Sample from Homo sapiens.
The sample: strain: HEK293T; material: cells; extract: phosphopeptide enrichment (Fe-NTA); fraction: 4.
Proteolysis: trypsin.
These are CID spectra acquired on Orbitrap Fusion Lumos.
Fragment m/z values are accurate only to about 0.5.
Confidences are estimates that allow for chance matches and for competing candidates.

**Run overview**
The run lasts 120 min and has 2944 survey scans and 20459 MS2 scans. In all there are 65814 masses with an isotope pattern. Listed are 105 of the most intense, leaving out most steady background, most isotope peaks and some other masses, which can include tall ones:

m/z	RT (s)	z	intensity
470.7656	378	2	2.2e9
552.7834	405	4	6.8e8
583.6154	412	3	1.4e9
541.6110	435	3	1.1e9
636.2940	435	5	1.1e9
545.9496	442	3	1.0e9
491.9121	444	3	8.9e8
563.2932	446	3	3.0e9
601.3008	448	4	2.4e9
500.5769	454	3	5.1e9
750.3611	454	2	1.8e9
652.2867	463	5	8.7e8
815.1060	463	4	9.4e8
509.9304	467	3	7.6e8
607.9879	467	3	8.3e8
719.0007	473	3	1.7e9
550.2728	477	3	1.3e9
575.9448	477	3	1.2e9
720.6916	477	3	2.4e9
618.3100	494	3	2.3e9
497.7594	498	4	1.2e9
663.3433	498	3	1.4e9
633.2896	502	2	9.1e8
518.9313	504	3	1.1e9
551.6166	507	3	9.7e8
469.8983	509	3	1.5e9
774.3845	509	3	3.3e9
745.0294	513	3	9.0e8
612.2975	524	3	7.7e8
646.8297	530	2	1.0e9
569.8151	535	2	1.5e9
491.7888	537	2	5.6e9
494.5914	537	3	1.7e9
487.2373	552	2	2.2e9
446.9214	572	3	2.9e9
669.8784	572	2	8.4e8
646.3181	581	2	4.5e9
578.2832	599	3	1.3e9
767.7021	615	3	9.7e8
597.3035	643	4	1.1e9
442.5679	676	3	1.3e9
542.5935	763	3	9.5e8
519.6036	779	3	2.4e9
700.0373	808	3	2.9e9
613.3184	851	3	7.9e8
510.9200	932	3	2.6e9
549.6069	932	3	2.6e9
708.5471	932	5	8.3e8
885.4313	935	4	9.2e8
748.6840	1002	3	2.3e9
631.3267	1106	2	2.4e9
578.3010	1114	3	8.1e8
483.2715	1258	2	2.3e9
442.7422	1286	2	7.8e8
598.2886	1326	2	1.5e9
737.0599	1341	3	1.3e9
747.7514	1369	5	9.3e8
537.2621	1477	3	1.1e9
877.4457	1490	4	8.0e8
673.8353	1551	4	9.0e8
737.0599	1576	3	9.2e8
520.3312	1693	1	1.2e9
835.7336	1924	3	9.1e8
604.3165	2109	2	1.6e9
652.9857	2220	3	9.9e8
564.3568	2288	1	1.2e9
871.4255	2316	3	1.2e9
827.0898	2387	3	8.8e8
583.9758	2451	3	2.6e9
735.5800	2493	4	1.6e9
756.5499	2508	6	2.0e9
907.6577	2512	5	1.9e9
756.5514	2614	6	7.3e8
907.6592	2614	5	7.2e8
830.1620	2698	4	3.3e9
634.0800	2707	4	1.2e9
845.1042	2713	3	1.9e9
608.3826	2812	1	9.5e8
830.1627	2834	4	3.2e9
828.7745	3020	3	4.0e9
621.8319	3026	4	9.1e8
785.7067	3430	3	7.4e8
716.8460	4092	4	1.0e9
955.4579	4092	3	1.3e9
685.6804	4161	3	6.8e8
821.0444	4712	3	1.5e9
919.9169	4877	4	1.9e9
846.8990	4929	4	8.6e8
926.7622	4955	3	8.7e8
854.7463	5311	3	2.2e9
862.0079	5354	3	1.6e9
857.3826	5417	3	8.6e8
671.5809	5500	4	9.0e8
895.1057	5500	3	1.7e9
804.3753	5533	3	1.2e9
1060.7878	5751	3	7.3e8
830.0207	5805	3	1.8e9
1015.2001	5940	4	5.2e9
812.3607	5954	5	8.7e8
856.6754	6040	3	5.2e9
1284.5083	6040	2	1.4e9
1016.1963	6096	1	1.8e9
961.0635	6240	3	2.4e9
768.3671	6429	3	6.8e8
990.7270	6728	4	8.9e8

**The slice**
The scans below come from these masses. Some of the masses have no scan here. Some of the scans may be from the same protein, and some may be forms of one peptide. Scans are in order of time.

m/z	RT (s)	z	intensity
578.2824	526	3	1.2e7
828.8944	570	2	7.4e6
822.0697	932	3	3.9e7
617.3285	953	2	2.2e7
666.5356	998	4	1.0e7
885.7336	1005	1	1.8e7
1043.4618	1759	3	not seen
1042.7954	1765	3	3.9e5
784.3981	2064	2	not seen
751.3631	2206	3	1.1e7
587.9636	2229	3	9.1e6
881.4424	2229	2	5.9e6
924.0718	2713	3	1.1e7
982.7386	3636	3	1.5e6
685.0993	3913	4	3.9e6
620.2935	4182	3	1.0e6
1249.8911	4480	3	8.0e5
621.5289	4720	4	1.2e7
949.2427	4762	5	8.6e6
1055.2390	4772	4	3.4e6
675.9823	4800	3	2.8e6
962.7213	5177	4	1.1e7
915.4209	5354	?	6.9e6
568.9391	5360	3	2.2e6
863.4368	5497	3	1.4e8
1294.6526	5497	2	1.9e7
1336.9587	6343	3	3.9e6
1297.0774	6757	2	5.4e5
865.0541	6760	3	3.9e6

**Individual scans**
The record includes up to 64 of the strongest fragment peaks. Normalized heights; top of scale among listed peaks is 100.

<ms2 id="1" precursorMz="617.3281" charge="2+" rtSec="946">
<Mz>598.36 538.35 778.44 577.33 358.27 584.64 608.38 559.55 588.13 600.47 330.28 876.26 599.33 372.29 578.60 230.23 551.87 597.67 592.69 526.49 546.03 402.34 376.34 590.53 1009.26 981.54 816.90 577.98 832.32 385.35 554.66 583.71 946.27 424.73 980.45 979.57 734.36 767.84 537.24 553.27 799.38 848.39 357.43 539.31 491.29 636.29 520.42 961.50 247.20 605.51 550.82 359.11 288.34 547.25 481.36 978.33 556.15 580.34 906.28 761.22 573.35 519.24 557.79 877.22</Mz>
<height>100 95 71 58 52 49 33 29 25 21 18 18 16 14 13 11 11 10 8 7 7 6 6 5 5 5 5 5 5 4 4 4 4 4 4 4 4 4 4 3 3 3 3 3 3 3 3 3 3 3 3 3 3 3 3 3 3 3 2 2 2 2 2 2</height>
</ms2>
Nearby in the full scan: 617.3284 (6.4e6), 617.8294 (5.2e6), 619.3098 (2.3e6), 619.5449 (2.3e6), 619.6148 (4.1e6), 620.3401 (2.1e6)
Peptide: [+229.1629]-QPT[+79.9663]PVNIR
Confidence: 95%
Alternative assignments: none
Protein: Chromatin target of PRMT1 protein (CHTOP, Q9Y3Y2)
Marked peaks:
* 288.34 = y2 +IR
* 402.34 = y3 +N
* 598.36 = y5 +PV
* 876.26 = y7 +PT[+79.9663]
* 358.27 = b1 +[+229.1629]-Q
* 636.29 = b3 +PT[+79.9663]
* 832.32 = b5 +PV
* 778.44 = y7-H3PO4
* 538.35 = b3-H3PO4
* 734.36 = b5-H3PO4
* 848.39 = b6-H3PO4
* 961.50 = b7-H3PO4
* 330.28 = a1
* 359.11 = b1 iso1
* 539.31 = b3-H3PO4 iso1
* 599.33 = y5 iso1
* 877.22 = y7 iso1

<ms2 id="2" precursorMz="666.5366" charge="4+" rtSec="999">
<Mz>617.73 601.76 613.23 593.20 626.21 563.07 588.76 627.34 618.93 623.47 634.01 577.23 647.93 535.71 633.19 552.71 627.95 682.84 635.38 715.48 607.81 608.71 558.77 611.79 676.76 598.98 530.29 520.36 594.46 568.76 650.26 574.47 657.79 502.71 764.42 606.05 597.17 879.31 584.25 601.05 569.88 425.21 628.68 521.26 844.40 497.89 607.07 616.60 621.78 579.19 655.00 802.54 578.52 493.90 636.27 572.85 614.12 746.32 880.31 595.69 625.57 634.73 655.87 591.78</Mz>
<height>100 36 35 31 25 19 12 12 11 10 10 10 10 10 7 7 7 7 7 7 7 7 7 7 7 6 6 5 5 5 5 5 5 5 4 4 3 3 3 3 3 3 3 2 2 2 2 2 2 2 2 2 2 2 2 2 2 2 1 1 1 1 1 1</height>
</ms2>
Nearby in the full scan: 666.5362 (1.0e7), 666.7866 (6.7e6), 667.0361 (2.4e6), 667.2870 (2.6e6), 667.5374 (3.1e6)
Peptide: [+229.1629]-K[+229.1629]FDHES[+79.9663]S[+79.9663]PGT[+79.9663]DEDK[+229.1629]SG
Confidence: 80%
Alternative assignments: none
Protein: Peptidyl-prolyl cis-trans isomerase G (PPIG, Q13427), if the peptide is right
Marked peaks:
* 520.36 = y3 +K[+229.1629]SG
* 635.38 = y4 +D
* 764.42 = y5 +E
* 879.31 = y6 +D
* 607.81 = y9 2+ +PGT[+79.9663]
* 634.01 = b11 3+
* 593.20 = b6-H3PO4 2+
* 563.07 = b10-H3PO4 3+
* 521.26 = y3 iso1
* 636.27 = y4 iso1
* 880.31 = y6 iso1

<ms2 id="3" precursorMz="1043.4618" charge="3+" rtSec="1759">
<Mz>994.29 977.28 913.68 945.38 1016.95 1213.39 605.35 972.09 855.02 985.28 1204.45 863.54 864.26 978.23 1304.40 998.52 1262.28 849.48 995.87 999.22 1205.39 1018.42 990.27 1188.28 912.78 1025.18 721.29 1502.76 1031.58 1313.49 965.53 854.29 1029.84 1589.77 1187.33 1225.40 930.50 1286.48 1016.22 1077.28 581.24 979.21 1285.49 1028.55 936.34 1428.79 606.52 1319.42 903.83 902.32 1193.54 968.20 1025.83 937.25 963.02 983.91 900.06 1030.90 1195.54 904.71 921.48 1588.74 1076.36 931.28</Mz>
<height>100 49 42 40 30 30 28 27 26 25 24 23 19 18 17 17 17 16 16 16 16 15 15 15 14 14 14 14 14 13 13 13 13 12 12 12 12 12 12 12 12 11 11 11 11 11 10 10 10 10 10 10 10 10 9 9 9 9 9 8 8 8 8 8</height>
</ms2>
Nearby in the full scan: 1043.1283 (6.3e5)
Peptide: [+229.1629]-YSTPTYTGGQSESHVQ[+0.9840]SAS[+79.9663]EDTVTER as its M+1 isotope
Confidence: 35%
Alternative assignments: [+229.1629]-YSTPTYTGGQSESHVQSAS[+79.9663]EDTVTER as its M+2 isotope, probability 20%; [+229.1629]-YSTPTYTGGQSESHVQS[+79.9663]ASEDTVTER as its M+2 isotope, probability 10%; [+229.1629]-YSTPTYTGGQSES[+79.9663]HVQSASEDTVTER as its M+2 isotope, probability 5%
Protein: tRNA (guanine(27)-N(2))-dimethyltransferase (TRMT1L, Q7Z2T5), if the peptide is right
Marked peaks under the best match:
* 605.35 = y5
* 849.48 = y7 +ED
* 1016.22 = y8 +S[+79.9663]
* 581.24 = b3 +[+229.1629]-YST
* 1588.74 = b13
* 863.54 = b14 2+ +H
* 977.28 = b16 2+ +VQ[+0.9840]
* 1204.45 = b20 2+
* 1262.28 = b21 2+ +D
* 1076.36 = y10-H3PO4
* 1286.48 = y11-NH3
* 965.53 = y18-H3PO4 2+
* 994.29 = y19-H3PO4 2+
* 1225.40 = y22 2+ or y23-H3PO4 2+
* 1285.49 = b10 or y11-H2O
* 606.52 = y5 iso1

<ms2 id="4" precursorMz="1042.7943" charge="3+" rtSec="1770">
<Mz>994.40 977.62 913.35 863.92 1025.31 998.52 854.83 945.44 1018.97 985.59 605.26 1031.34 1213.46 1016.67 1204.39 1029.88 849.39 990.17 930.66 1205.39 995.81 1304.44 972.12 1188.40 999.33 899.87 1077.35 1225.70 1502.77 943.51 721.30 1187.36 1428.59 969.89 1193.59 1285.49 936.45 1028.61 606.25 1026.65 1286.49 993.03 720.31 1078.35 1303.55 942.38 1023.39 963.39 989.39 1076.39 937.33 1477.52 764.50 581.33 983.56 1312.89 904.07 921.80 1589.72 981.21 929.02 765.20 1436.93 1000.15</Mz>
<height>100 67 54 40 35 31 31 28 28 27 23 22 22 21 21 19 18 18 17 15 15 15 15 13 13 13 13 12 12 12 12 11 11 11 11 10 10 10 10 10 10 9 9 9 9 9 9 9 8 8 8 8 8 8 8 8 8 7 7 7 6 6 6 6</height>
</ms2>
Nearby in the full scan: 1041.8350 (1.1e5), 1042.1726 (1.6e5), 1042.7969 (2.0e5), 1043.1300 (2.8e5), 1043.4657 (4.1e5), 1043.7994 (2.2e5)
Peptide: [+229.1629]-YSTPTYTGGQSES[+79.9663]HVQSASEDTVTER
Confidence: 45%
Alternative assignments: [+229.1629]-YSTPTYTGGQSESHVQSAS[+79.9663]EDTVTER, probability 25%; [+229.1629]-YSTPTYTGGQSESHVQS[+79.9663]ASEDTVTER, probability 15%; [+229.1629]-YSTPTYTGGQS[+79.9663]ESHVQSASEDTVTER, probability 5%
Positional isomers that this scan does not fully resolve.
Protein: tRNA (guanine(27)-N(2))-dimethyltransferase (TRMT1L, Q7Z2T5)
Marked peaks under the best match:
* 605.26 = y5
* 720.31 = y6 +D
* 849.39 = y7 +E
* 936.45 = y8 +S
* 921.80 = y16 2+
* 985.59 = y17 2+ +Q
* 581.33 = b3 +[+229.1629]-YST
* 942.38 = b6 +PTY
* 1285.49 = b10
* 989.39 = y9-H2O
* 764.50 = y14-H3PO4 2+
* 854.83 = b14-H3PO4 2+
* 904.07 = b15-H3PO4 2+
* 1312.89 = b23-H3PO4 2+
* 1204.39 = b20 2+ or y11-H2O
* 606.25 = y5 iso1
* 1286.49 = b10 iso1

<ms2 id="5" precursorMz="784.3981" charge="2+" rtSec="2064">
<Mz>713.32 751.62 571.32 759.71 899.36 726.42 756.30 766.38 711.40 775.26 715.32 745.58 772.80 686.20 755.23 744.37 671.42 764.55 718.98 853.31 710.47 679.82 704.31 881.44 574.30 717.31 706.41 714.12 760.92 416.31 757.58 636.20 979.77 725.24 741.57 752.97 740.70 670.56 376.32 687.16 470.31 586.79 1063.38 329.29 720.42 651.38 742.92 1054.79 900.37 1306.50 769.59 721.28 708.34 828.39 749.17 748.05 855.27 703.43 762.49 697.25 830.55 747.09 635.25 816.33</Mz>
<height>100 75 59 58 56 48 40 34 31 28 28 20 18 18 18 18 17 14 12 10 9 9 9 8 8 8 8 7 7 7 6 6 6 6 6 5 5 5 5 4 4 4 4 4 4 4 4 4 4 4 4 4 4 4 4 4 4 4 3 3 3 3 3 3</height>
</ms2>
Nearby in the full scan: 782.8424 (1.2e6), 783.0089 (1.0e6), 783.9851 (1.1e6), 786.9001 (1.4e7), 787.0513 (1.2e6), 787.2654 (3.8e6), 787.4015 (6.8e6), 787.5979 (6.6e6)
Peptide: [+229.1629]-VSPSDTT[+79.9663]PLVSR
Confidence: 95%
Alternative assignments: none
Protein: Chromodomain-helicase-DNA-binding protein 8 (CHD8, Q9HCK8)
Marked peaks:
* 571.32 = y5
* 853.31 = y7 +TT[+79.9663]
* 329.29 = b1 +[+229.1629]-V
* 416.31 = b2 +S
* 715.32 = b5 +PSD
* 816.33 = b6 +T
* 1306.50 = b10
* 755.23 = y7-H3PO4
* 697.25 = b5-H2O
* 899.36 = b7-H3PO4
* 775.26 = precursor-H2O 2+
* 900.37 = b7-H3PO4 iso1

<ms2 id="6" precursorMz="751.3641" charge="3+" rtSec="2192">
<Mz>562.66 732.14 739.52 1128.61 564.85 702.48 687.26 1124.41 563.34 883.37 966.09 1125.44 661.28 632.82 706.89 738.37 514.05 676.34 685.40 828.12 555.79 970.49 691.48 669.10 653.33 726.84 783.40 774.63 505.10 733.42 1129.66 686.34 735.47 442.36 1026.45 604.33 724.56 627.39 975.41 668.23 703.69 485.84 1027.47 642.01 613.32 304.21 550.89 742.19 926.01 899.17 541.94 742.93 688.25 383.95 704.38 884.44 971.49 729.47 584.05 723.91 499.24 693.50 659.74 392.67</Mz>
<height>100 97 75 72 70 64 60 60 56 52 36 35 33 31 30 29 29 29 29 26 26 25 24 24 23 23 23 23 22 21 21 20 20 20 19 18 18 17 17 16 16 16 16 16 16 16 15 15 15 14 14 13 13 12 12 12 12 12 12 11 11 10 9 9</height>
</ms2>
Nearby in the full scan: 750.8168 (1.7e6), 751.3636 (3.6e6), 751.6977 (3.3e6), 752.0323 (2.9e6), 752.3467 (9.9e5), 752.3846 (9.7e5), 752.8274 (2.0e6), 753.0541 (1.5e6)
Peptide: [+229.1629]-TPASTPVSGTPQAS[+79.9663]PM[+15.9949]IER
Confidence: 99%
Alternative assignments: none
Protein: BAR/IMD domain-containing adapter protein 2-like 1 (BAIAP2L1, Q9UHR4)
Marked peaks:
* 304.21 = y2 +ER
* 661.28 = y5 +PM[+15.9949]I
* 828.12 = y6 +S[+79.9663]
* 899.17 = y7 +A
* 1124.41 = y9 +PQ
* 562.66 = y9 2+
* 642.01 = y11 2+ +GT
* 685.40 = y12 2+ +S
* 783.40 = y14 2+ +PV
* 499.24 = b3 +[+229.1629]-TPA
* 687.26 = b5 +ST
* 883.37 = b7 +PV
* 970.49 = b8 +S
* 1128.61 = b10 +GT
* 564.85 = b10 2+
* 1026.45 = y9-H3PO4
* 926.01 = b17-H3PO4 2+
* 966.09 = b17-H2O 2+
* 604.33 = b11-H2O 2+ or y10-H2O 2+
* 613.32 = y10 2+ or b11 2+
* 688.25 = b5 iso1
* 884.44 = b7 iso1
* 971.49 = b8 iso1
* 1125.44 = y9 iso1
* 1129.66 = b10 iso1

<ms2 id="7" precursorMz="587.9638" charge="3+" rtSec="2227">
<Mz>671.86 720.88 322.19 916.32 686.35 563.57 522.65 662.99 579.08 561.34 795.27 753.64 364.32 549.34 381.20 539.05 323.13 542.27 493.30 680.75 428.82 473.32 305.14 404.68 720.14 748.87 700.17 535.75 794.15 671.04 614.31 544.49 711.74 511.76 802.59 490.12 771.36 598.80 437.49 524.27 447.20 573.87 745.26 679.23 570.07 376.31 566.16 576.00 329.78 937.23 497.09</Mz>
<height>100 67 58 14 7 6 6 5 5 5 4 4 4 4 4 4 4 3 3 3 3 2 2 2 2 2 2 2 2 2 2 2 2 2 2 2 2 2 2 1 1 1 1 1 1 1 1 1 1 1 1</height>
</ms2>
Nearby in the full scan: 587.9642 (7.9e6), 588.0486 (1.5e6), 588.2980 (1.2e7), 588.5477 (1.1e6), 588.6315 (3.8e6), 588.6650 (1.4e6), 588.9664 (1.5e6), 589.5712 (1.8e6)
Peptide: [+229.1629]-K[+229.1629]AS[+79.9663]EEIEDFR
Confidence: 99%
Alternative assignments: none
Protein: Intraflagellar transport protein 43 homolog (IFT43, Q96FT9)
Marked peaks:
* 322.19 = y2 +FR
* 404.68 = y6 2+
* 542.27 = b5 2+
* 720.88 = b8 2+ +IED
* 305.14 = y2-NH3
* 364.32 = b3-H3PO4 2+
* 428.82 = b4-H3PO4 2+
* 493.30 = b5-H3PO4 2+
* 614.31 = b7-H3PO4 2+
* 671.86 = b8-H3PO4 2+

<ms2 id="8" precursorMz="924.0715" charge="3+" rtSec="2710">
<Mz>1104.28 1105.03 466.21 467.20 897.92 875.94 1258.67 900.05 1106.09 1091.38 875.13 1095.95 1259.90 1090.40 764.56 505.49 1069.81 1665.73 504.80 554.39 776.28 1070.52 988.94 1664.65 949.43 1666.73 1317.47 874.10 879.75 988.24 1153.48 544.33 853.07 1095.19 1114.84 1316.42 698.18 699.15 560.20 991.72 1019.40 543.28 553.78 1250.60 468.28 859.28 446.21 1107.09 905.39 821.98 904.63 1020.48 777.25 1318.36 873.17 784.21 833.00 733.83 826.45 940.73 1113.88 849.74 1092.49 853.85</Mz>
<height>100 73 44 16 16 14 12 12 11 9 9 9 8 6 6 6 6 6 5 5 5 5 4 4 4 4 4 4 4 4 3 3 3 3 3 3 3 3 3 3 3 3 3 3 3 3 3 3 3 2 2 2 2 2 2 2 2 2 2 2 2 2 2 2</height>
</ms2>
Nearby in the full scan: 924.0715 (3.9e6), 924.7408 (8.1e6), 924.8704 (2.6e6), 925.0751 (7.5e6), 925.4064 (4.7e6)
Peptide: [+229.1629]-SENSEDGAAWMQEPGRYS[+79.9663]PPPR
Confidence: 99%
Alternative assignments: none
Protein: Homeobox protein MSX-2 (MSX2, P35548)
Marked peaks:
* 466.21 = y4
* 553.78 = y9 2+
* 446.21 = b2 +[+229.1629]-SE
* 560.20 = b3 +N
* 776.28 = b5 +SE
* 1019.40 = b8 +DGA
* 1090.40 = b9 +A
* 1664.65 = b13
* 504.80 = y9-H3PO4 2+
* 1113.88 = y20-H3PO4 2+
* 543.28 = b3-NH3
* 1104.28 = b18-H3PO4 2+
* 467.20 = y4 iso1
* 777.25 = b5 iso1
* 1020.48 = b8 iso1

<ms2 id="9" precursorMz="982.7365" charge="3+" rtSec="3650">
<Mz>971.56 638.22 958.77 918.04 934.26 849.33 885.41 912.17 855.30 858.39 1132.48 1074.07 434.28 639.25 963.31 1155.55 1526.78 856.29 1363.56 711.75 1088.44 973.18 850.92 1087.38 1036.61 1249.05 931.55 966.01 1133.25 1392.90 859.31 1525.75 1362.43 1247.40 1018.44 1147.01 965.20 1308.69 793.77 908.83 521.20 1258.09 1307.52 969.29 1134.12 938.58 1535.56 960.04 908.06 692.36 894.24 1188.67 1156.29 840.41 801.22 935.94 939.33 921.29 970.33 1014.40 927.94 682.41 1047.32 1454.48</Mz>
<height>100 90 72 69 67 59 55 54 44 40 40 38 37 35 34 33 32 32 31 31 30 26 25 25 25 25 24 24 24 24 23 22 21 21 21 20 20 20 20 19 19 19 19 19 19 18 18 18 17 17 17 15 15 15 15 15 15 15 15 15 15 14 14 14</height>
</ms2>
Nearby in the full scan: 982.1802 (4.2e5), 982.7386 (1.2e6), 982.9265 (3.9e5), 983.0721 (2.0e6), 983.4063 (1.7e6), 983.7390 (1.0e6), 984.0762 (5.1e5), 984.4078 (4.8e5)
Peptide: [+229.1629]-GAYGGGYGGYDDYNGYNDGYGFGSDR
Confidence: 99%
Alternative assignments: none
Protein: Heterogeneous nuclear ribonucleoprotein H (HNRNPH1, P31943)
Marked peaks:
* 434.28 = y4
* 638.22 = y6 +GF
* 801.22 = y7 +Y
* 858.39 = y8 +G
* 973.18 = y9 +D
* 1087.38 = y10 +N
* 1307.52 = y12 +GY
* 711.75 = y13 2+ +N
* 908.06 = y16 2+ +DDY
* 1156.29 = y21 2+
* 521.20 = b3 +[+229.1629]-GAY
* 692.36 = b6 +GGG
* 855.30 = b7 +Y
* 912.17 = b8 +G
* 969.29 = b9 +G
* 1132.48 = b10 +Y
* 1247.40 = b11 +D
* 1362.43 = b12 +D
* 1525.75 = b13 +Y
* 849.33 = b15 2+ +NG
* 921.29 = b16-H2O 2+
* 639.25 = y6 iso1
* 859.31 = y8 iso1
* 970.33 = b9 iso1

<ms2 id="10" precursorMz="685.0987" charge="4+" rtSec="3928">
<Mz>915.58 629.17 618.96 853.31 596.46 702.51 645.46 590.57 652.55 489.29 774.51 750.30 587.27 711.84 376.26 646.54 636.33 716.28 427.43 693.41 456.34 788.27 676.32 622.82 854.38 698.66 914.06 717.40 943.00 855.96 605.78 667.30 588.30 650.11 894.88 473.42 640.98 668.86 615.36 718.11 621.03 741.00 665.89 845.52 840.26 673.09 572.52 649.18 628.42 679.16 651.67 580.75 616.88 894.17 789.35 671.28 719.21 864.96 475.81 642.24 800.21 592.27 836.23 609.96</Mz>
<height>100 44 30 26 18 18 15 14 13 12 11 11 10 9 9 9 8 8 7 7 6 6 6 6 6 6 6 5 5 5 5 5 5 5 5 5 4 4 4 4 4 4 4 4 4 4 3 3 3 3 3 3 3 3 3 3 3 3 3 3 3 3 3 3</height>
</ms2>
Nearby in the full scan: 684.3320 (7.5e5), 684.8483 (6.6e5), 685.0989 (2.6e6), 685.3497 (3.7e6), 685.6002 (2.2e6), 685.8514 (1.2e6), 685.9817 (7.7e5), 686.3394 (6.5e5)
Peptide: [+229.1629]-EVEEHPPLS[+79.9663]SSPVEHEGVLK[+229.1629]
Confidence: 40%
Alternative assignments: [+229.1629]-EVEEHPPLSSS[+79.9663]PVEHEGVLK[+229.1629], probability 40%; [+229.1629]-EVEEHPPLSS[+79.9663]SPVEHEGVLK[+229.1629], probability 15%
Positional isomers that this scan does not fully resolve.
Protein: Zinc finger protein 852 (ZNF852, Q6ZMS4)
Marked peaks under the best match:
* 376.26 = y1 +K[+229.1629]
* 489.29 = y2 +L
* 645.46 = y4 +GV
* 774.51 = y5 +E
* 618.96 = y9 2+
* 629.17 = y15 3+
* 587.27 = b3 +[+229.1629]-EVE
* 716.28 = b4 +E
* 853.31 = b5 +H
* 628.42 = y4-NH3
* 615.36 = b9-H3PO4 2+
* 702.51 = b11-H3PO4 2+
* 864.96 = b14-H3PO4 2+
* 854.38 = b5 iso1

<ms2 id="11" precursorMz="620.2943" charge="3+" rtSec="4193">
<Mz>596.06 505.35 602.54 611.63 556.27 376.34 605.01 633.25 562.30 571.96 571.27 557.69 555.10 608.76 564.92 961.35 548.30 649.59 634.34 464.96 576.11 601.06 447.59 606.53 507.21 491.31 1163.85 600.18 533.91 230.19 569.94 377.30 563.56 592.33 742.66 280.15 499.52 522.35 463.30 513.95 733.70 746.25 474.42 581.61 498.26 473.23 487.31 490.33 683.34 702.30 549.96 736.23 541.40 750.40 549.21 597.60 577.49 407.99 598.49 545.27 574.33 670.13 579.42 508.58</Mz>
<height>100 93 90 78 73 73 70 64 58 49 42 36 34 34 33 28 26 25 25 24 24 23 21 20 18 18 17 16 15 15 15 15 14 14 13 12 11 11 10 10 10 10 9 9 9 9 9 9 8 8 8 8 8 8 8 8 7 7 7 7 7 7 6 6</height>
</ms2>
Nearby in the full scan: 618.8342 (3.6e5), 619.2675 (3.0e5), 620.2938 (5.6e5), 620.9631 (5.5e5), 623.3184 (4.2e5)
Peptide: [+229.1629]-DISS[+79.9663]SLNSLADSNAR
Confidence: 55%
Alternative assignments: [+229.1629]-DIS[+79.9663]SSLNSLADSNAR, probability 20%; [+229.1629]-DISSS[+79.9663]LNSLADSNAR, probability 15%
Positional isomers that this scan does not fully resolve.
Protein: Metastasis-associated protein MTA2 (MTA2, O94776)
Marked peaks under the best match:
* 562.30 = y5
* 633.25 = y6 +A
* 746.25 = y7 +L
* 474.42 = y9 2+ +NS
* 574.33 = y11 2+ +SL
* 513.95 = b7 2+
* 557.69 = b8 2+ +S
* 649.59 = b10 2+ +LA
* 750.40 = b12 2+ +DS
* 608.76 = y12-H3PO4 2+
* 464.96 = b7-H3PO4 2+
* 508.58 = b8-H3PO4 2+
* 548.30 = b8-H2O 2+
* 564.92 = b9-H3PO4 2+
* 605.01 = b9-H2O 2+
* 634.34 = y6 iso1

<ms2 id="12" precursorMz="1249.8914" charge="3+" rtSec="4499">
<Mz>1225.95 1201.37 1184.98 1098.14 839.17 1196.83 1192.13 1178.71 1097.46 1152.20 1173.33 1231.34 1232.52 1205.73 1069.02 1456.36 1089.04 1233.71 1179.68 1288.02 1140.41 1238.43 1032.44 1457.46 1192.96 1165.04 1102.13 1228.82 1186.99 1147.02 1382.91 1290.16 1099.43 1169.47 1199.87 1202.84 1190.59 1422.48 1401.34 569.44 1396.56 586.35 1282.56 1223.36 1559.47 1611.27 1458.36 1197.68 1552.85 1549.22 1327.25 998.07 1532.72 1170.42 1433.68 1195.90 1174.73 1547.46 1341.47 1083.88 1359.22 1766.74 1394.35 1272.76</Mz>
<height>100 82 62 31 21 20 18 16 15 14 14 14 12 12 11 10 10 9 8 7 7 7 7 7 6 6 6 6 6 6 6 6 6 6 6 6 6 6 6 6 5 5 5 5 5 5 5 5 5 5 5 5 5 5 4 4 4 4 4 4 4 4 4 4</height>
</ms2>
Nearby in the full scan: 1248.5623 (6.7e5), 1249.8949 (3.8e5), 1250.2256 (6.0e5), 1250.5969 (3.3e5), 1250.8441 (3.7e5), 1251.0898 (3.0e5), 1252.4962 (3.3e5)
Peptide: unassigned

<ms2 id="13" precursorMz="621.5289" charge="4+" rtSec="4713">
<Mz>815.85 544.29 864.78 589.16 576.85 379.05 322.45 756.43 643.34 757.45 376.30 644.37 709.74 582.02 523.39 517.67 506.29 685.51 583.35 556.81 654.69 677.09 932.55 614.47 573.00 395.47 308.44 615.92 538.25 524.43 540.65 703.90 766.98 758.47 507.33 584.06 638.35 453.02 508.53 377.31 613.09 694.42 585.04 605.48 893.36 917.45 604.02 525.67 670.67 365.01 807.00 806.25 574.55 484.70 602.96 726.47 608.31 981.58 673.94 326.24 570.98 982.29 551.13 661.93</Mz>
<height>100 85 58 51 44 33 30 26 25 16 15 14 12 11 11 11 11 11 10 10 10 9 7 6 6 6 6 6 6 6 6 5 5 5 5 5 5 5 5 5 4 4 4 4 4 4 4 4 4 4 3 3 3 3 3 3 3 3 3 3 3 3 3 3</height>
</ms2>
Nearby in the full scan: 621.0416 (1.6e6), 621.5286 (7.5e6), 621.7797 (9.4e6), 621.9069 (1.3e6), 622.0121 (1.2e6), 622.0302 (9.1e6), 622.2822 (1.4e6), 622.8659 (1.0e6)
Peptide: [+229.1629]-ETGWAS[+79.9663]FSEFTSSLS[+79.9663]TK[+229.1629]
Confidence: 15%
Alternative assignments: [+229.1629]-ETGWAS[+79.9663]FSEFTSSLST[+79.9663]K[+229.1629], probability 15%; [+229.1629]-ET[+79.9663]GWASFSEFTSSLS[+79.9663]TK[+229.1629], probability 10%; [+229.1629]-ET[+79.9663]GWASFSEFTSSLST[+79.9663]K[+229.1629], probability 10%
Positional isomers that this scan does not fully resolve.
Protein: Serine/threonine-protein phosphatase 6 regulatory subunit 3 (PPP6R3, Q5H9R7), if the peptide is right
Marked peaks under the best match:
* 376.30 = y1 +K[+229.1629]
* 654.69 = y9 2+
* 685.51 = b4-H2O
* 756.43 = b5-H2O
* 377.31 = y1 iso1

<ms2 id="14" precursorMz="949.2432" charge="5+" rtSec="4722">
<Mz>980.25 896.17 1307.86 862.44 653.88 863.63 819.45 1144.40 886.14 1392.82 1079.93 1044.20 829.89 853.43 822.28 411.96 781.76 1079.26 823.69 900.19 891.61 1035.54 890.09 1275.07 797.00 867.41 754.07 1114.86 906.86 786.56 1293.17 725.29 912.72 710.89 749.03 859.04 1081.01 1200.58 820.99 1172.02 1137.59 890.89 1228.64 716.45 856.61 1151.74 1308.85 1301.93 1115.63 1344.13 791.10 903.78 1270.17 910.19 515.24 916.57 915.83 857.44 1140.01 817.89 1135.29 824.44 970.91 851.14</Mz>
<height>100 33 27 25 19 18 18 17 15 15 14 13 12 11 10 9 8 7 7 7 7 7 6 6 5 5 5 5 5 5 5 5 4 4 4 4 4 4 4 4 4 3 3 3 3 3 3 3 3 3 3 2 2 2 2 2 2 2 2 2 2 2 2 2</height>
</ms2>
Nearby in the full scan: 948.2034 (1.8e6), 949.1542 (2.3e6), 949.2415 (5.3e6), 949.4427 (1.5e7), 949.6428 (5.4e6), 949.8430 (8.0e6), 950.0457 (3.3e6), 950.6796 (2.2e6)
Peptide: [+229.1629]-SK[+229.1629]K[+229.1629]S[+79.9663]AS[+79.9663]S[+79.9663]ES[+79.9663]EAENLEAQPQSTVRPEEIPPIPENR
Confidence: 20%
Alternative assignments: [+229.1629]-S[+79.9663]K[+229.1629]K[+229.1629]S[+79.9663]AS[+79.9663]S[+79.9663]ESEAENLEAQPQSTVRPEEIPPIPENR, probability 15%; [+229.1629]-S[+79.9663]K[+229.1629]K[+229.1629]S[+79.9663]AS[+79.9663]SES[+79.9663]EAENLEAQPQSTVRPEEIPPIPENR, probability 15%; [+229.1629]-S[+79.9663]K[+229.1629]K[+229.1629]SAS[+79.9663]S[+79.9663]ES[+79.9663]EAENLEAQPQSTVRPEEIPPIPENR, probability 15%
Positional isomers that this scan does not fully resolve.
Protein: Peptidyl-prolyl cis-trans isomerase G (PPIG, Q13427), if the peptide is right
Marked peaks under the best match:
* 515.24 = y4
* 725.29 = y6 +PI
* 822.28 = y7 +P
* 411.96 = y7 2+
* 980.25 = y17 2+
* 653.88 = y17 3+
* 1044.20 = y18 2+ +Q
* 1079.93 = y19 2+ +A
* 1144.40 = y20 2+ +E
* 1200.58 = y21 2+ +L
* 1392.82 = b17 2+
* 1307.86 = b27 3+
* 817.89 = b8-H3PO4 2+
* 896.17 = b17-H3PO4 3+

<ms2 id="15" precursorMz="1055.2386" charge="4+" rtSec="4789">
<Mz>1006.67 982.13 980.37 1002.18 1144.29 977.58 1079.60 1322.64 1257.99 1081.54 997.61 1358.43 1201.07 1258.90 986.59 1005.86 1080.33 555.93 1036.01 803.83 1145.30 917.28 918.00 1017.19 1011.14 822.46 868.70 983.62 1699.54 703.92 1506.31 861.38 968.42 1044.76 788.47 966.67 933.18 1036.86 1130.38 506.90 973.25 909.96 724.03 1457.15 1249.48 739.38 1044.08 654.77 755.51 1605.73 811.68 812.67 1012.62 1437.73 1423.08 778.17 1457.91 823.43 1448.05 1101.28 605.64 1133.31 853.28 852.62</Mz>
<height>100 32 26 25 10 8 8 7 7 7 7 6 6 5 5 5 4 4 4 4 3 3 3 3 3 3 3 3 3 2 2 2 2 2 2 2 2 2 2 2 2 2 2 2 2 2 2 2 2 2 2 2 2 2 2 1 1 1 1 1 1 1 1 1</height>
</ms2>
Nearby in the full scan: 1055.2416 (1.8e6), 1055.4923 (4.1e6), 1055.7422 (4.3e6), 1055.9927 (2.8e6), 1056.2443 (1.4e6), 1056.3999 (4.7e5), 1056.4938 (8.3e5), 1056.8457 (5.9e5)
Peptide: [+229.1629]-K[+229.1629]S[+79.9663]AS[+79.9663]S[+79.9663]ESEAENLEAQPQSTVRPEEIPPIPENR
Confidence: 45%
Alternative assignments: [+229.1629]-K[+229.1629]S[+79.9663]ASS[+79.9663]ES[+79.9663]EAENLEAQPQSTVRPEEIPPIPENR, probability 15%; [+229.1629]-K[+229.1629]S[+79.9663]AS[+79.9663]SES[+79.9663]EAENLEAQPQSTVRPEEIPPIPENR, probability 15%; [+229.1629]-K[+229.1629]SAS[+79.9663]S[+79.9663]ES[+79.9663]EAENLEAQPQSTVRPEEIPPIPENR, probability 10%
Positional isomers that this scan does not fully resolve.
Protein: Peptidyl-prolyl cis-trans isomerase G (PPIG, Q13427)
Marked peaks under the best match:
* 822.46 = y7
* 980.37 = y17 2+
* 1079.60 = y19 2+ +AQ
* 1144.29 = y20 2+ +E
* 1257.99 = y22 2+ +NL
* 788.47 = b9 2+
* 966.67 = b12 2+ +ENL
* 703.92 = b8-H3PO4 2+
* 803.83 = b10-H3PO4 2+
* 982.13 = b13-H3PO4 2+
* 1081.54 = b15-H3PO4 2+
* 823.43 = y7 iso1

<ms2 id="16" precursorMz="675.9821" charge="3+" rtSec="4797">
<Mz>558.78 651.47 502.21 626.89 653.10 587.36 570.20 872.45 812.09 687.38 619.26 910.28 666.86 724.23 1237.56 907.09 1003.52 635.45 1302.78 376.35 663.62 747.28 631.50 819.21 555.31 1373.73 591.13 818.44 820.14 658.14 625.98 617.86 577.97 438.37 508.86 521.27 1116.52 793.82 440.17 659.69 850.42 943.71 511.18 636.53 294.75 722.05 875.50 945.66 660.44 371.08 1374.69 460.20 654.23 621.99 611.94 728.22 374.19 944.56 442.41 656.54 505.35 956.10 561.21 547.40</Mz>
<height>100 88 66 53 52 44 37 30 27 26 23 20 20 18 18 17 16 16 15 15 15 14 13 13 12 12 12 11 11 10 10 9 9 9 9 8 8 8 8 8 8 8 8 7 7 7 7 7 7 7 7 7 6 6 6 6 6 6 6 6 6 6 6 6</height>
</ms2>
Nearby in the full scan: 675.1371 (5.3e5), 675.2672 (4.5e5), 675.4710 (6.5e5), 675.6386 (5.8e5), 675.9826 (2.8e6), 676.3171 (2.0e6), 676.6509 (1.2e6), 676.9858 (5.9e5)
Peptide: [+229.1629]-LEFQQQLGEAPSDAS[+79.9663]P
Confidence: 98%
Alternative assignments: none
Protein: Bublin coiled-coil protein (BBLN, Q9BUW7)
Marked peaks:
* 653.10 = y6
* 724.23 = y7 +A
* 910.28 = y9 +GE
* 619.26 = b3 +[+229.1629]-LEF
* 747.28 = b4 +Q
* 875.50 = b5 +Q
* 438.37 = b5 2+
* 1003.52 = b6 +Q
* 502.21 = b6 2+
* 1116.52 = b7 +L
* 558.78 = b7 2+
* 587.36 = b8 2+ +G
* 1302.78 = b9 +E
* 651.47 = b9 2+
* 1373.73 = b10 +A
* 687.38 = b10 2+
* 872.45 = b14 2+
* 956.10 = b15 2+ +S[+79.9663]
* 371.08 = y4-H3PO4
* 555.31 = y6-H3PO4
* 907.09 = b15-H3PO4 2+
* 654.23 = y6 iso1
* 1374.69 = b10 iso1

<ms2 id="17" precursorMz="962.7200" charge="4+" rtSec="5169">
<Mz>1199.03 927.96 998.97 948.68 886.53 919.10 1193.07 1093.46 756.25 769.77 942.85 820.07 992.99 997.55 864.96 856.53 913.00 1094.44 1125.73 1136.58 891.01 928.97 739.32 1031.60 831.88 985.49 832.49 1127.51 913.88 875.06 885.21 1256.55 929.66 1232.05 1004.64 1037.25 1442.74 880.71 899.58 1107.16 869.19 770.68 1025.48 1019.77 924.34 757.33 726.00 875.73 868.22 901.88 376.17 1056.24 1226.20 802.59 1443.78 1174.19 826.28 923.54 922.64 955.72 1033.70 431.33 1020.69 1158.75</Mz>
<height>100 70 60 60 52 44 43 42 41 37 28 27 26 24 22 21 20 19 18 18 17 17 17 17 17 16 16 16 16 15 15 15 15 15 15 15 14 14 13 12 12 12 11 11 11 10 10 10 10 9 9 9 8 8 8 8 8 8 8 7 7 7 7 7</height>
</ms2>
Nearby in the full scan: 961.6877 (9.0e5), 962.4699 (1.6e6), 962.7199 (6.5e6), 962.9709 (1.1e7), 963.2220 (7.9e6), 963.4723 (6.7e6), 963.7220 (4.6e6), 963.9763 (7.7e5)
Peptide: [+229.1629]-NSPLDELEEGEIRS[+79.9663]DSETSK[+229.1629]PQESFEK[+229.1629]
Confidence: 95%
Alternative assignments: none
Protein: CASP8-associated protein 2 (CASP8AP2, Q9UKL3)
Marked peaks:
* 376.17 = y1 +K[+229.1629]
* 739.32 = y4 +SFE
* 1093.46 = y7 +PQE
* 726.00 = y8 2+ +K[+229.1629]
* 820.07 = y10 2+ +TS
* 927.96 = y12 2+ +SE
* 985.49 = y13 2+ +D
* 864.96 = y18 3+
* 431.33 = b2 +[+229.1629]-NS
* 756.25 = b5 +PLD
* 885.21 = b6 +E
* 1127.51 = b8 +LE
* 1256.55 = b9 +E
* 1442.74 = b11 +GE
* 856.53 = b13 2+ +IR
* 997.55 = b15 2+ +S[+79.9663]D
* 955.72 = y21-H3PO4 3+
* 998.97 = y22-H3PO4 3+
* 891.01 = b14-H3PO4 2+
* 948.68 = b15-H3PO4 2+
* 1107.16 = b18-H3PO4 2+
* 886.53 = b20-H3PO4 3+
* 1033.70 = b24-H3PO4 3+
* 868.22 = y5 or b6-NH3
* 919.10 = b20 3+ or b21-H3PO4 3+
* 1037.25 = b23 3+ or y23-H3PO4 3+
* 757.33 = b5 iso1
* 1094.44 = y7 iso1
* 1443.78 = b11 iso1

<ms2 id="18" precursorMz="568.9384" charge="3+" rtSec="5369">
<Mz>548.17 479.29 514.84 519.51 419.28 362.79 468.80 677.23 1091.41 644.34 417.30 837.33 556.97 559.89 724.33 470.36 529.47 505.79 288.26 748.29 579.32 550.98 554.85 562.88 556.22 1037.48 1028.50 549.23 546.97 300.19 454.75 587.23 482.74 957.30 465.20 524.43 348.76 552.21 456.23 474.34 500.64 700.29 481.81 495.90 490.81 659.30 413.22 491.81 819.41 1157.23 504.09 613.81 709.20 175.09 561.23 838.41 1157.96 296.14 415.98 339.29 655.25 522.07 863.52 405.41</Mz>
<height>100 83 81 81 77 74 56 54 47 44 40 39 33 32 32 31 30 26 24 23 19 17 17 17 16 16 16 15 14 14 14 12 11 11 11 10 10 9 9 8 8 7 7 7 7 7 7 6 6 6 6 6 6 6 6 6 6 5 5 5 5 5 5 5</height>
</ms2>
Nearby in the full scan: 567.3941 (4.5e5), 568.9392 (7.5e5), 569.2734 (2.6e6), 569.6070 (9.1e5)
Peptide: [+229.1629]-WLDES[-18.0106]DAEMELR
Confidence: 75%
Alternative assignments: [+229.1629]-WLDE[-18.0106]SDAEMELR, probability 5%
Positional isomers that this scan does not fully resolve.
Protein: Very-long-chain (3R)-3-hydroxyacyl-CoA dehydratase 3 (HACD3, Q9P035)
Marked peaks under the best match:
* 175.09 = y1 +R
* 288.26 = y2 +L
* 417.30 = y3 +E
* 548.17 = y4 +M
* 677.23 = y5 +E
* 339.29 = y5 2+
* 748.29 = y6 +A
* 863.52 = y7 +D
* 529.47 = b2 +[+229.1629]-WL
* 644.34 = b3 +D
* 957.30 = b6 +ES[-18.0106]D
* 479.29 = b6 2+
* 1028.50 = b7 +A
* 514.84 = b7 2+
* 579.32 = b8 2+ +E
* 709.20 = b10 2+ +ME
* 659.30 = y5-H2O
* 470.36 = b6-H2O 2+
* 505.79 = b7-H2O 2+
* 700.29 = b10-H2O 2+
* 562.88 = precursor-H2O 3+
* 549.23 = y4 iso1

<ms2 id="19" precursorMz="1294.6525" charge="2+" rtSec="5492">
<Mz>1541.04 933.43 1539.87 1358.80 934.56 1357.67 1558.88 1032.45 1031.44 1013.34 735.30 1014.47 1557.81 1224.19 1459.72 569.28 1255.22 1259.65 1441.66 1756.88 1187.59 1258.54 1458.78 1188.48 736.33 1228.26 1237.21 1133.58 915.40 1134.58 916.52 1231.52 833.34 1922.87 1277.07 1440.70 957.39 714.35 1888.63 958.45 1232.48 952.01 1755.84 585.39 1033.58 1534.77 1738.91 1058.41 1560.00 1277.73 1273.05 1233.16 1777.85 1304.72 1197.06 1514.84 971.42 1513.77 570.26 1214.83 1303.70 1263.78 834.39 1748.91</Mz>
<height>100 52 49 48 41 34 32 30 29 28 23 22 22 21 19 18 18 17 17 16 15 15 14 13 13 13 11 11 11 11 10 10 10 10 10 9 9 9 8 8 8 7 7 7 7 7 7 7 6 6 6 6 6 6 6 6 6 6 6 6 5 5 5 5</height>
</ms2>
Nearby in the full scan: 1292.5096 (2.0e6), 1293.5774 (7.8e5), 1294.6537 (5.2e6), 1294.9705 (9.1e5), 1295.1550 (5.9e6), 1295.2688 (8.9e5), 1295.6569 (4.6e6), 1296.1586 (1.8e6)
Peptide: [+229.1629]-LLEENETEAVTVPTPS[+79.9663]PTPVR
Confidence: 90%
Alternative assignments: [+229.1629]-LLEENETEAVTVPTPSPT[+79.9663]PVR, probability 10%
Positional isomers that this scan does not fully resolve.
Protein: BAR/IMD domain-containing adapter protein 2-like 1 (BAIAP2L1, Q9UHR4)
Marked peaks under the best match:
* 569.28 = y5
* 736.33 = y6 +S[+79.9663]
* 833.34 = y7 +P
* 1031.44 = y9 +PT
* 1231.52 = y11 +TV
* 585.39 = b3 +[+229.1629]-LLE
* 714.35 = b4 +E
* 957.39 = b6 +NE
* 1187.59 = b8 +TE
* 1258.54 = b9 +A
* 1357.67 = b10 +V
* 1458.78 = b11 +T
* 1557.81 = b12 +V
* 1755.84 = b14 +PT
* 735.30 = y7-H3PO4
* 933.43 = y9-H3PO4
* 1032.45 = y10-H3PO4
* 1133.58 = y11-H3PO4
* 1303.70 = y13-H3PO4
* 1513.77 = y14-NH3
* 1440.70 = b11-H2O
* 1441.66 = b11-NH3
* 1539.87 = b12-H2O
* 1738.91 = b14-NH3
* 570.26 = y5 iso1
* 834.39 = y7 iso1
* 1033.58 = y10-H3PO4 iso1
* 1188.48 = b8 iso1
* 1232.48 = y11 iso1
* 1514.84 = y14-NH3 iso1

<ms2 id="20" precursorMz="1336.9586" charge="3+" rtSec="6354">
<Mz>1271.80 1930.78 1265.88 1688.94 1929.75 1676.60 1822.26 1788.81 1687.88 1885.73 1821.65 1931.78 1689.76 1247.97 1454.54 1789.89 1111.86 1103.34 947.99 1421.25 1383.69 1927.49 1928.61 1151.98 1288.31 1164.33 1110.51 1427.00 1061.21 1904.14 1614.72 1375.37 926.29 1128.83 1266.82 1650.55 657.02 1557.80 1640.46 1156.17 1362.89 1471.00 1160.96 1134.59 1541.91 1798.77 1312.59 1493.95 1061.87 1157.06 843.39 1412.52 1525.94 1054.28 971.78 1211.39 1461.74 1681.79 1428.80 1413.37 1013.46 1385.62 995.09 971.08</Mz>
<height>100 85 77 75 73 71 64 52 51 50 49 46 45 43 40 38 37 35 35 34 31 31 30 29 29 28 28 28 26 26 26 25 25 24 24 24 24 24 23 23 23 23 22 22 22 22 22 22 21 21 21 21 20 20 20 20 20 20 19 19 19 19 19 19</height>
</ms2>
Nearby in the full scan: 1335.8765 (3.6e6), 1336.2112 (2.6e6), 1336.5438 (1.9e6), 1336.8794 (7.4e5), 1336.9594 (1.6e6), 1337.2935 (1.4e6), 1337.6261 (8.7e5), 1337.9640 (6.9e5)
Peptide: [+229.1629]-K[+229.1629]GS[+79.9663]DDDGGDS[+79.9663]PVQDIDTPEVDLYQLQVNTLR as its M+1 isotope
Confidence: 85%
Alternative assignments: none
Protein: Histone deacetylase complex subunit SAP30 (SAP30, O75446)
Marked peaks:
* 843.39 = y7
* 971.78 = y8 +Q
* 1134.59 = y9 +Y
* 1247.97 = y10 +L
* 1362.89 = y11 +D
* 1461.74 = y12 +V
* 1687.88 = y14 +PE
* 1788.81 = y15 +T
* 1904.14 = y16 +D
* 1312.59 = y22 2+
* 1427.00 = y25 2+ +GGD
* 1541.91 = y27 2+ +DD
* 926.29 = b4
* 1385.62 = b9
* 1110.51 = b16 2+
* 1454.54 = b10-H3PO4
* 1061.87 = b16-H3PO4 2+
* 1111.86 = b17-H3PO4 2+
* 1151.98 = b17-H2O 2+
* 1428.80 = b22-H2O 2+
* 1013.46 = a5
* 1160.96 = b17 2+ or b18-H3PO4 2+
* 1789.89 = y15 iso1

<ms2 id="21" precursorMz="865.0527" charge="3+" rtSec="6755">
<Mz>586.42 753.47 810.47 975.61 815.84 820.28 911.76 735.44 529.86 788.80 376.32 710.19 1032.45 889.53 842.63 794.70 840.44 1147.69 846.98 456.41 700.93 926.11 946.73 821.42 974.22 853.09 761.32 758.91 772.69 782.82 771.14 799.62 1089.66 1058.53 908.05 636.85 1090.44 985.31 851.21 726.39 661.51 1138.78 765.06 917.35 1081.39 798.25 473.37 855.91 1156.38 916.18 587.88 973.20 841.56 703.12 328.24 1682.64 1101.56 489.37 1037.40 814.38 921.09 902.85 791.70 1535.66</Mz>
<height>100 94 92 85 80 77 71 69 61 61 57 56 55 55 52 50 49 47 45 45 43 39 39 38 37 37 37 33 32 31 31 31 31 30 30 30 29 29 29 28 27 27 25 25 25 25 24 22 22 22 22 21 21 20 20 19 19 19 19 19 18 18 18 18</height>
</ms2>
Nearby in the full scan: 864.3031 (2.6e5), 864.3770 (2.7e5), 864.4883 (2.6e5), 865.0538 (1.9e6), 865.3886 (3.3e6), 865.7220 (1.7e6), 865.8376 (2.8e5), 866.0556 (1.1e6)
Peptide: [+42.0106]-AADDDNGDGTSLFDVFSAS[+79.9663]PLK[+229.1629]
Confidence: 99%
Alternative assignments: none
Protein: CASP8-associated protein 2 (CASP8AP2, Q9UKL3)
Marked peaks:
* 376.32 = y1 +K[+229.1629]
* 489.37 = y2 +L
* 586.42 = y3 +P
* 753.47 = y4 +S[+79.9663]
* 456.41 = y6 2+ +SA
* 1058.53 = y7 +F
* 636.85 = y9 2+ +DV
* 810.47 = y12 2+ +SLF
* 889.53 = y14 2+ +GT
* 946.73 = y15 2+ +D
* 975.61 = y16 2+ +G
* 1032.45 = y17 2+ +N
* 1147.69 = y19 2+ +DD
* 974.22 = b10
* 1535.66 = b15
* 1682.64 = b16 +F
* 921.09 = b18 2+ +SA
* 328.24 = y4-H3PO4 2+
* 726.39 = y5-H3PO4
* 840.44 = y14-H3PO4 2+
* 798.25 = b8-H2O
* 529.86 = y7 2+ or b5
* 587.88 = b12 2+ or y9-H3PO4 2+
* 661.51 = b13 2+ or y10-H3PO4 2+
* 1156.38 = b12-H2O or y20-H3PO4 2+

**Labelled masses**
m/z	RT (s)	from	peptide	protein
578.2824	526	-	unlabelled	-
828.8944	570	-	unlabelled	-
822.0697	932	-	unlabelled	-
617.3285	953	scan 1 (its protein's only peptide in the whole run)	[+229.1629]-QPT[+79.9663]PVNIR	CHTOP (rests on one peptide)
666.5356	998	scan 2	[+229.1629]-K[+229.1629]FDHES[+79.9663]S[+79.9663]PGT[+79.9663]DEDK[+229.1629]SG (uncertain)	PPIG, if the peptide is right
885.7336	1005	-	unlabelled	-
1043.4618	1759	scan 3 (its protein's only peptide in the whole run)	[+229.1629]-YSTPTYTGGQSESHVQ[+0.9840]SAS[+79.9663]EDTVTER as its M+1 isotope (only a guess)	TRMT1L, if the peptide is right (rests on one peptide)
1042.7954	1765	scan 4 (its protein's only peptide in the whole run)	[+229.1629]-YSTPTYTGGQSES[+79.9663]HVQSASEDTVTER (site uncertain)	TRMT1L (rests on one peptide)
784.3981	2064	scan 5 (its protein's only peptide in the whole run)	[+229.1629]-VSPSDTT[+79.9663]PLVSR	CHD8 (rests on one peptide)
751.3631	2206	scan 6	[+229.1629]-TPASTPVSGTPQAS[+79.9663]PM[+15.9949]IER	BAIAP2L1
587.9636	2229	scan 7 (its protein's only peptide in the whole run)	[+229.1629]-K[+229.1629]AS[+79.9663]EEIEDFR	IFT43 (rests on one peptide)
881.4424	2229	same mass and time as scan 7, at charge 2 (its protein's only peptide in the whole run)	[+229.1629]-K[+229.1629]AS[+79.9663]EEIEDFR	IFT43 (rests on one peptide)
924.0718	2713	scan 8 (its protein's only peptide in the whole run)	[+229.1629]-SENSEDGAAWMQEPGRYS[+79.9663]PPPR	MSX2 (rests on one peptide)
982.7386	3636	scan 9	[+229.1629]-GAYGGGYGGYDDYNGYNDGYGFGSDR	HNRNPH1
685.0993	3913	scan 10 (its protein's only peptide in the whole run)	[+229.1629]-EVEEHPPLS[+79.9663]SSPVEHEGVLK[+229.1629] (site uncertain)	ZNF852 (rests on one peptide)
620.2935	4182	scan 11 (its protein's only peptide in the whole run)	[+229.1629]-DISS[+79.9663]SLNSLADSNAR (site uncertain)	MTA2 (rests on one peptide)
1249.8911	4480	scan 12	unlabelled	-
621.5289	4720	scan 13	[+229.1629]-ETGWAS[+79.9663]FSEFTSSLS[+79.9663]TK[+229.1629] (only a guess)	PPP6R3, if the peptide is right
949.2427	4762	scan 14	[+229.1629]-SK[+229.1629]K[+229.1629]S[+79.9663]AS[+79.9663]S[+79.9663]ES[+79.9663]EAENLEAQPQSTVRPEEIPPIPENR (only a guess)	PPIG, if the peptide is right
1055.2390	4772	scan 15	[+229.1629]-K[+229.1629]S[+79.9663]AS[+79.9663]S[+79.9663]ESEAENLEAQPQSTVRPEEIPPIPENR (site uncertain)	PPIG
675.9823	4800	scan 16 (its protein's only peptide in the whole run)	[+229.1629]-LEFQQQLGEAPSDAS[+79.9663]P	BBLN (rests on one peptide)
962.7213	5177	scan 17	[+229.1629]-NSPLDELEEGEIRS[+79.9663]DSETSK[+229.1629]PQESFEK[+229.1629]	CASP8AP2
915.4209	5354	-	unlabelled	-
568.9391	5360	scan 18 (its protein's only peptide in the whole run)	[+229.1629]-WLDES[-18.0106]DAEMELR (site uncertain)	HACD3 (rests on one peptide)
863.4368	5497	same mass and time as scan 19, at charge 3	[+229.1629]-LLEENETEAVTVPTPS[+79.9663]PTPVR (site uncertain)	BAIAP2L1
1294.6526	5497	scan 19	[+229.1629]-LLEENETEAVTVPTPS[+79.9663]PTPVR (site uncertain)	BAIAP2L1
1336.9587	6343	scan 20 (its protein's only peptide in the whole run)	[+229.1629]-K[+229.1629]GS[+79.9663]DDDGGDS[+79.9663]PVQDIDTPEVDLYQLQVNTLR as its M+1 isotope	SAP30 (rests on one peptide)
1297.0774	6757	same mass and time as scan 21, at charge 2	[+42.0106]-AADDDNGDGTSLFDVFSAS[+79.9663]PLK[+229.1629]	CASP8AP2
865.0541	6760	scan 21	[+42.0106]-AADDDNGDGTSLFDVFSAS[+79.9663]PLK[+229.1629]	CASP8AP2

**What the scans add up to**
- Scans 6 and 19: 2 peptides of BAR/IMD domain-containing adapter protein 2-like 1 (BAIAP2L1, Q9UHR4). These scans cover residues 248-266 and 399-419 of its 511 residues.
- Scans 17 and 21: 2 peptides of CASP8-associated protein 2 (CASP8AP2, Q9UKL3). These scans cover residues 2-23 and 927-953 of its 1982 residues.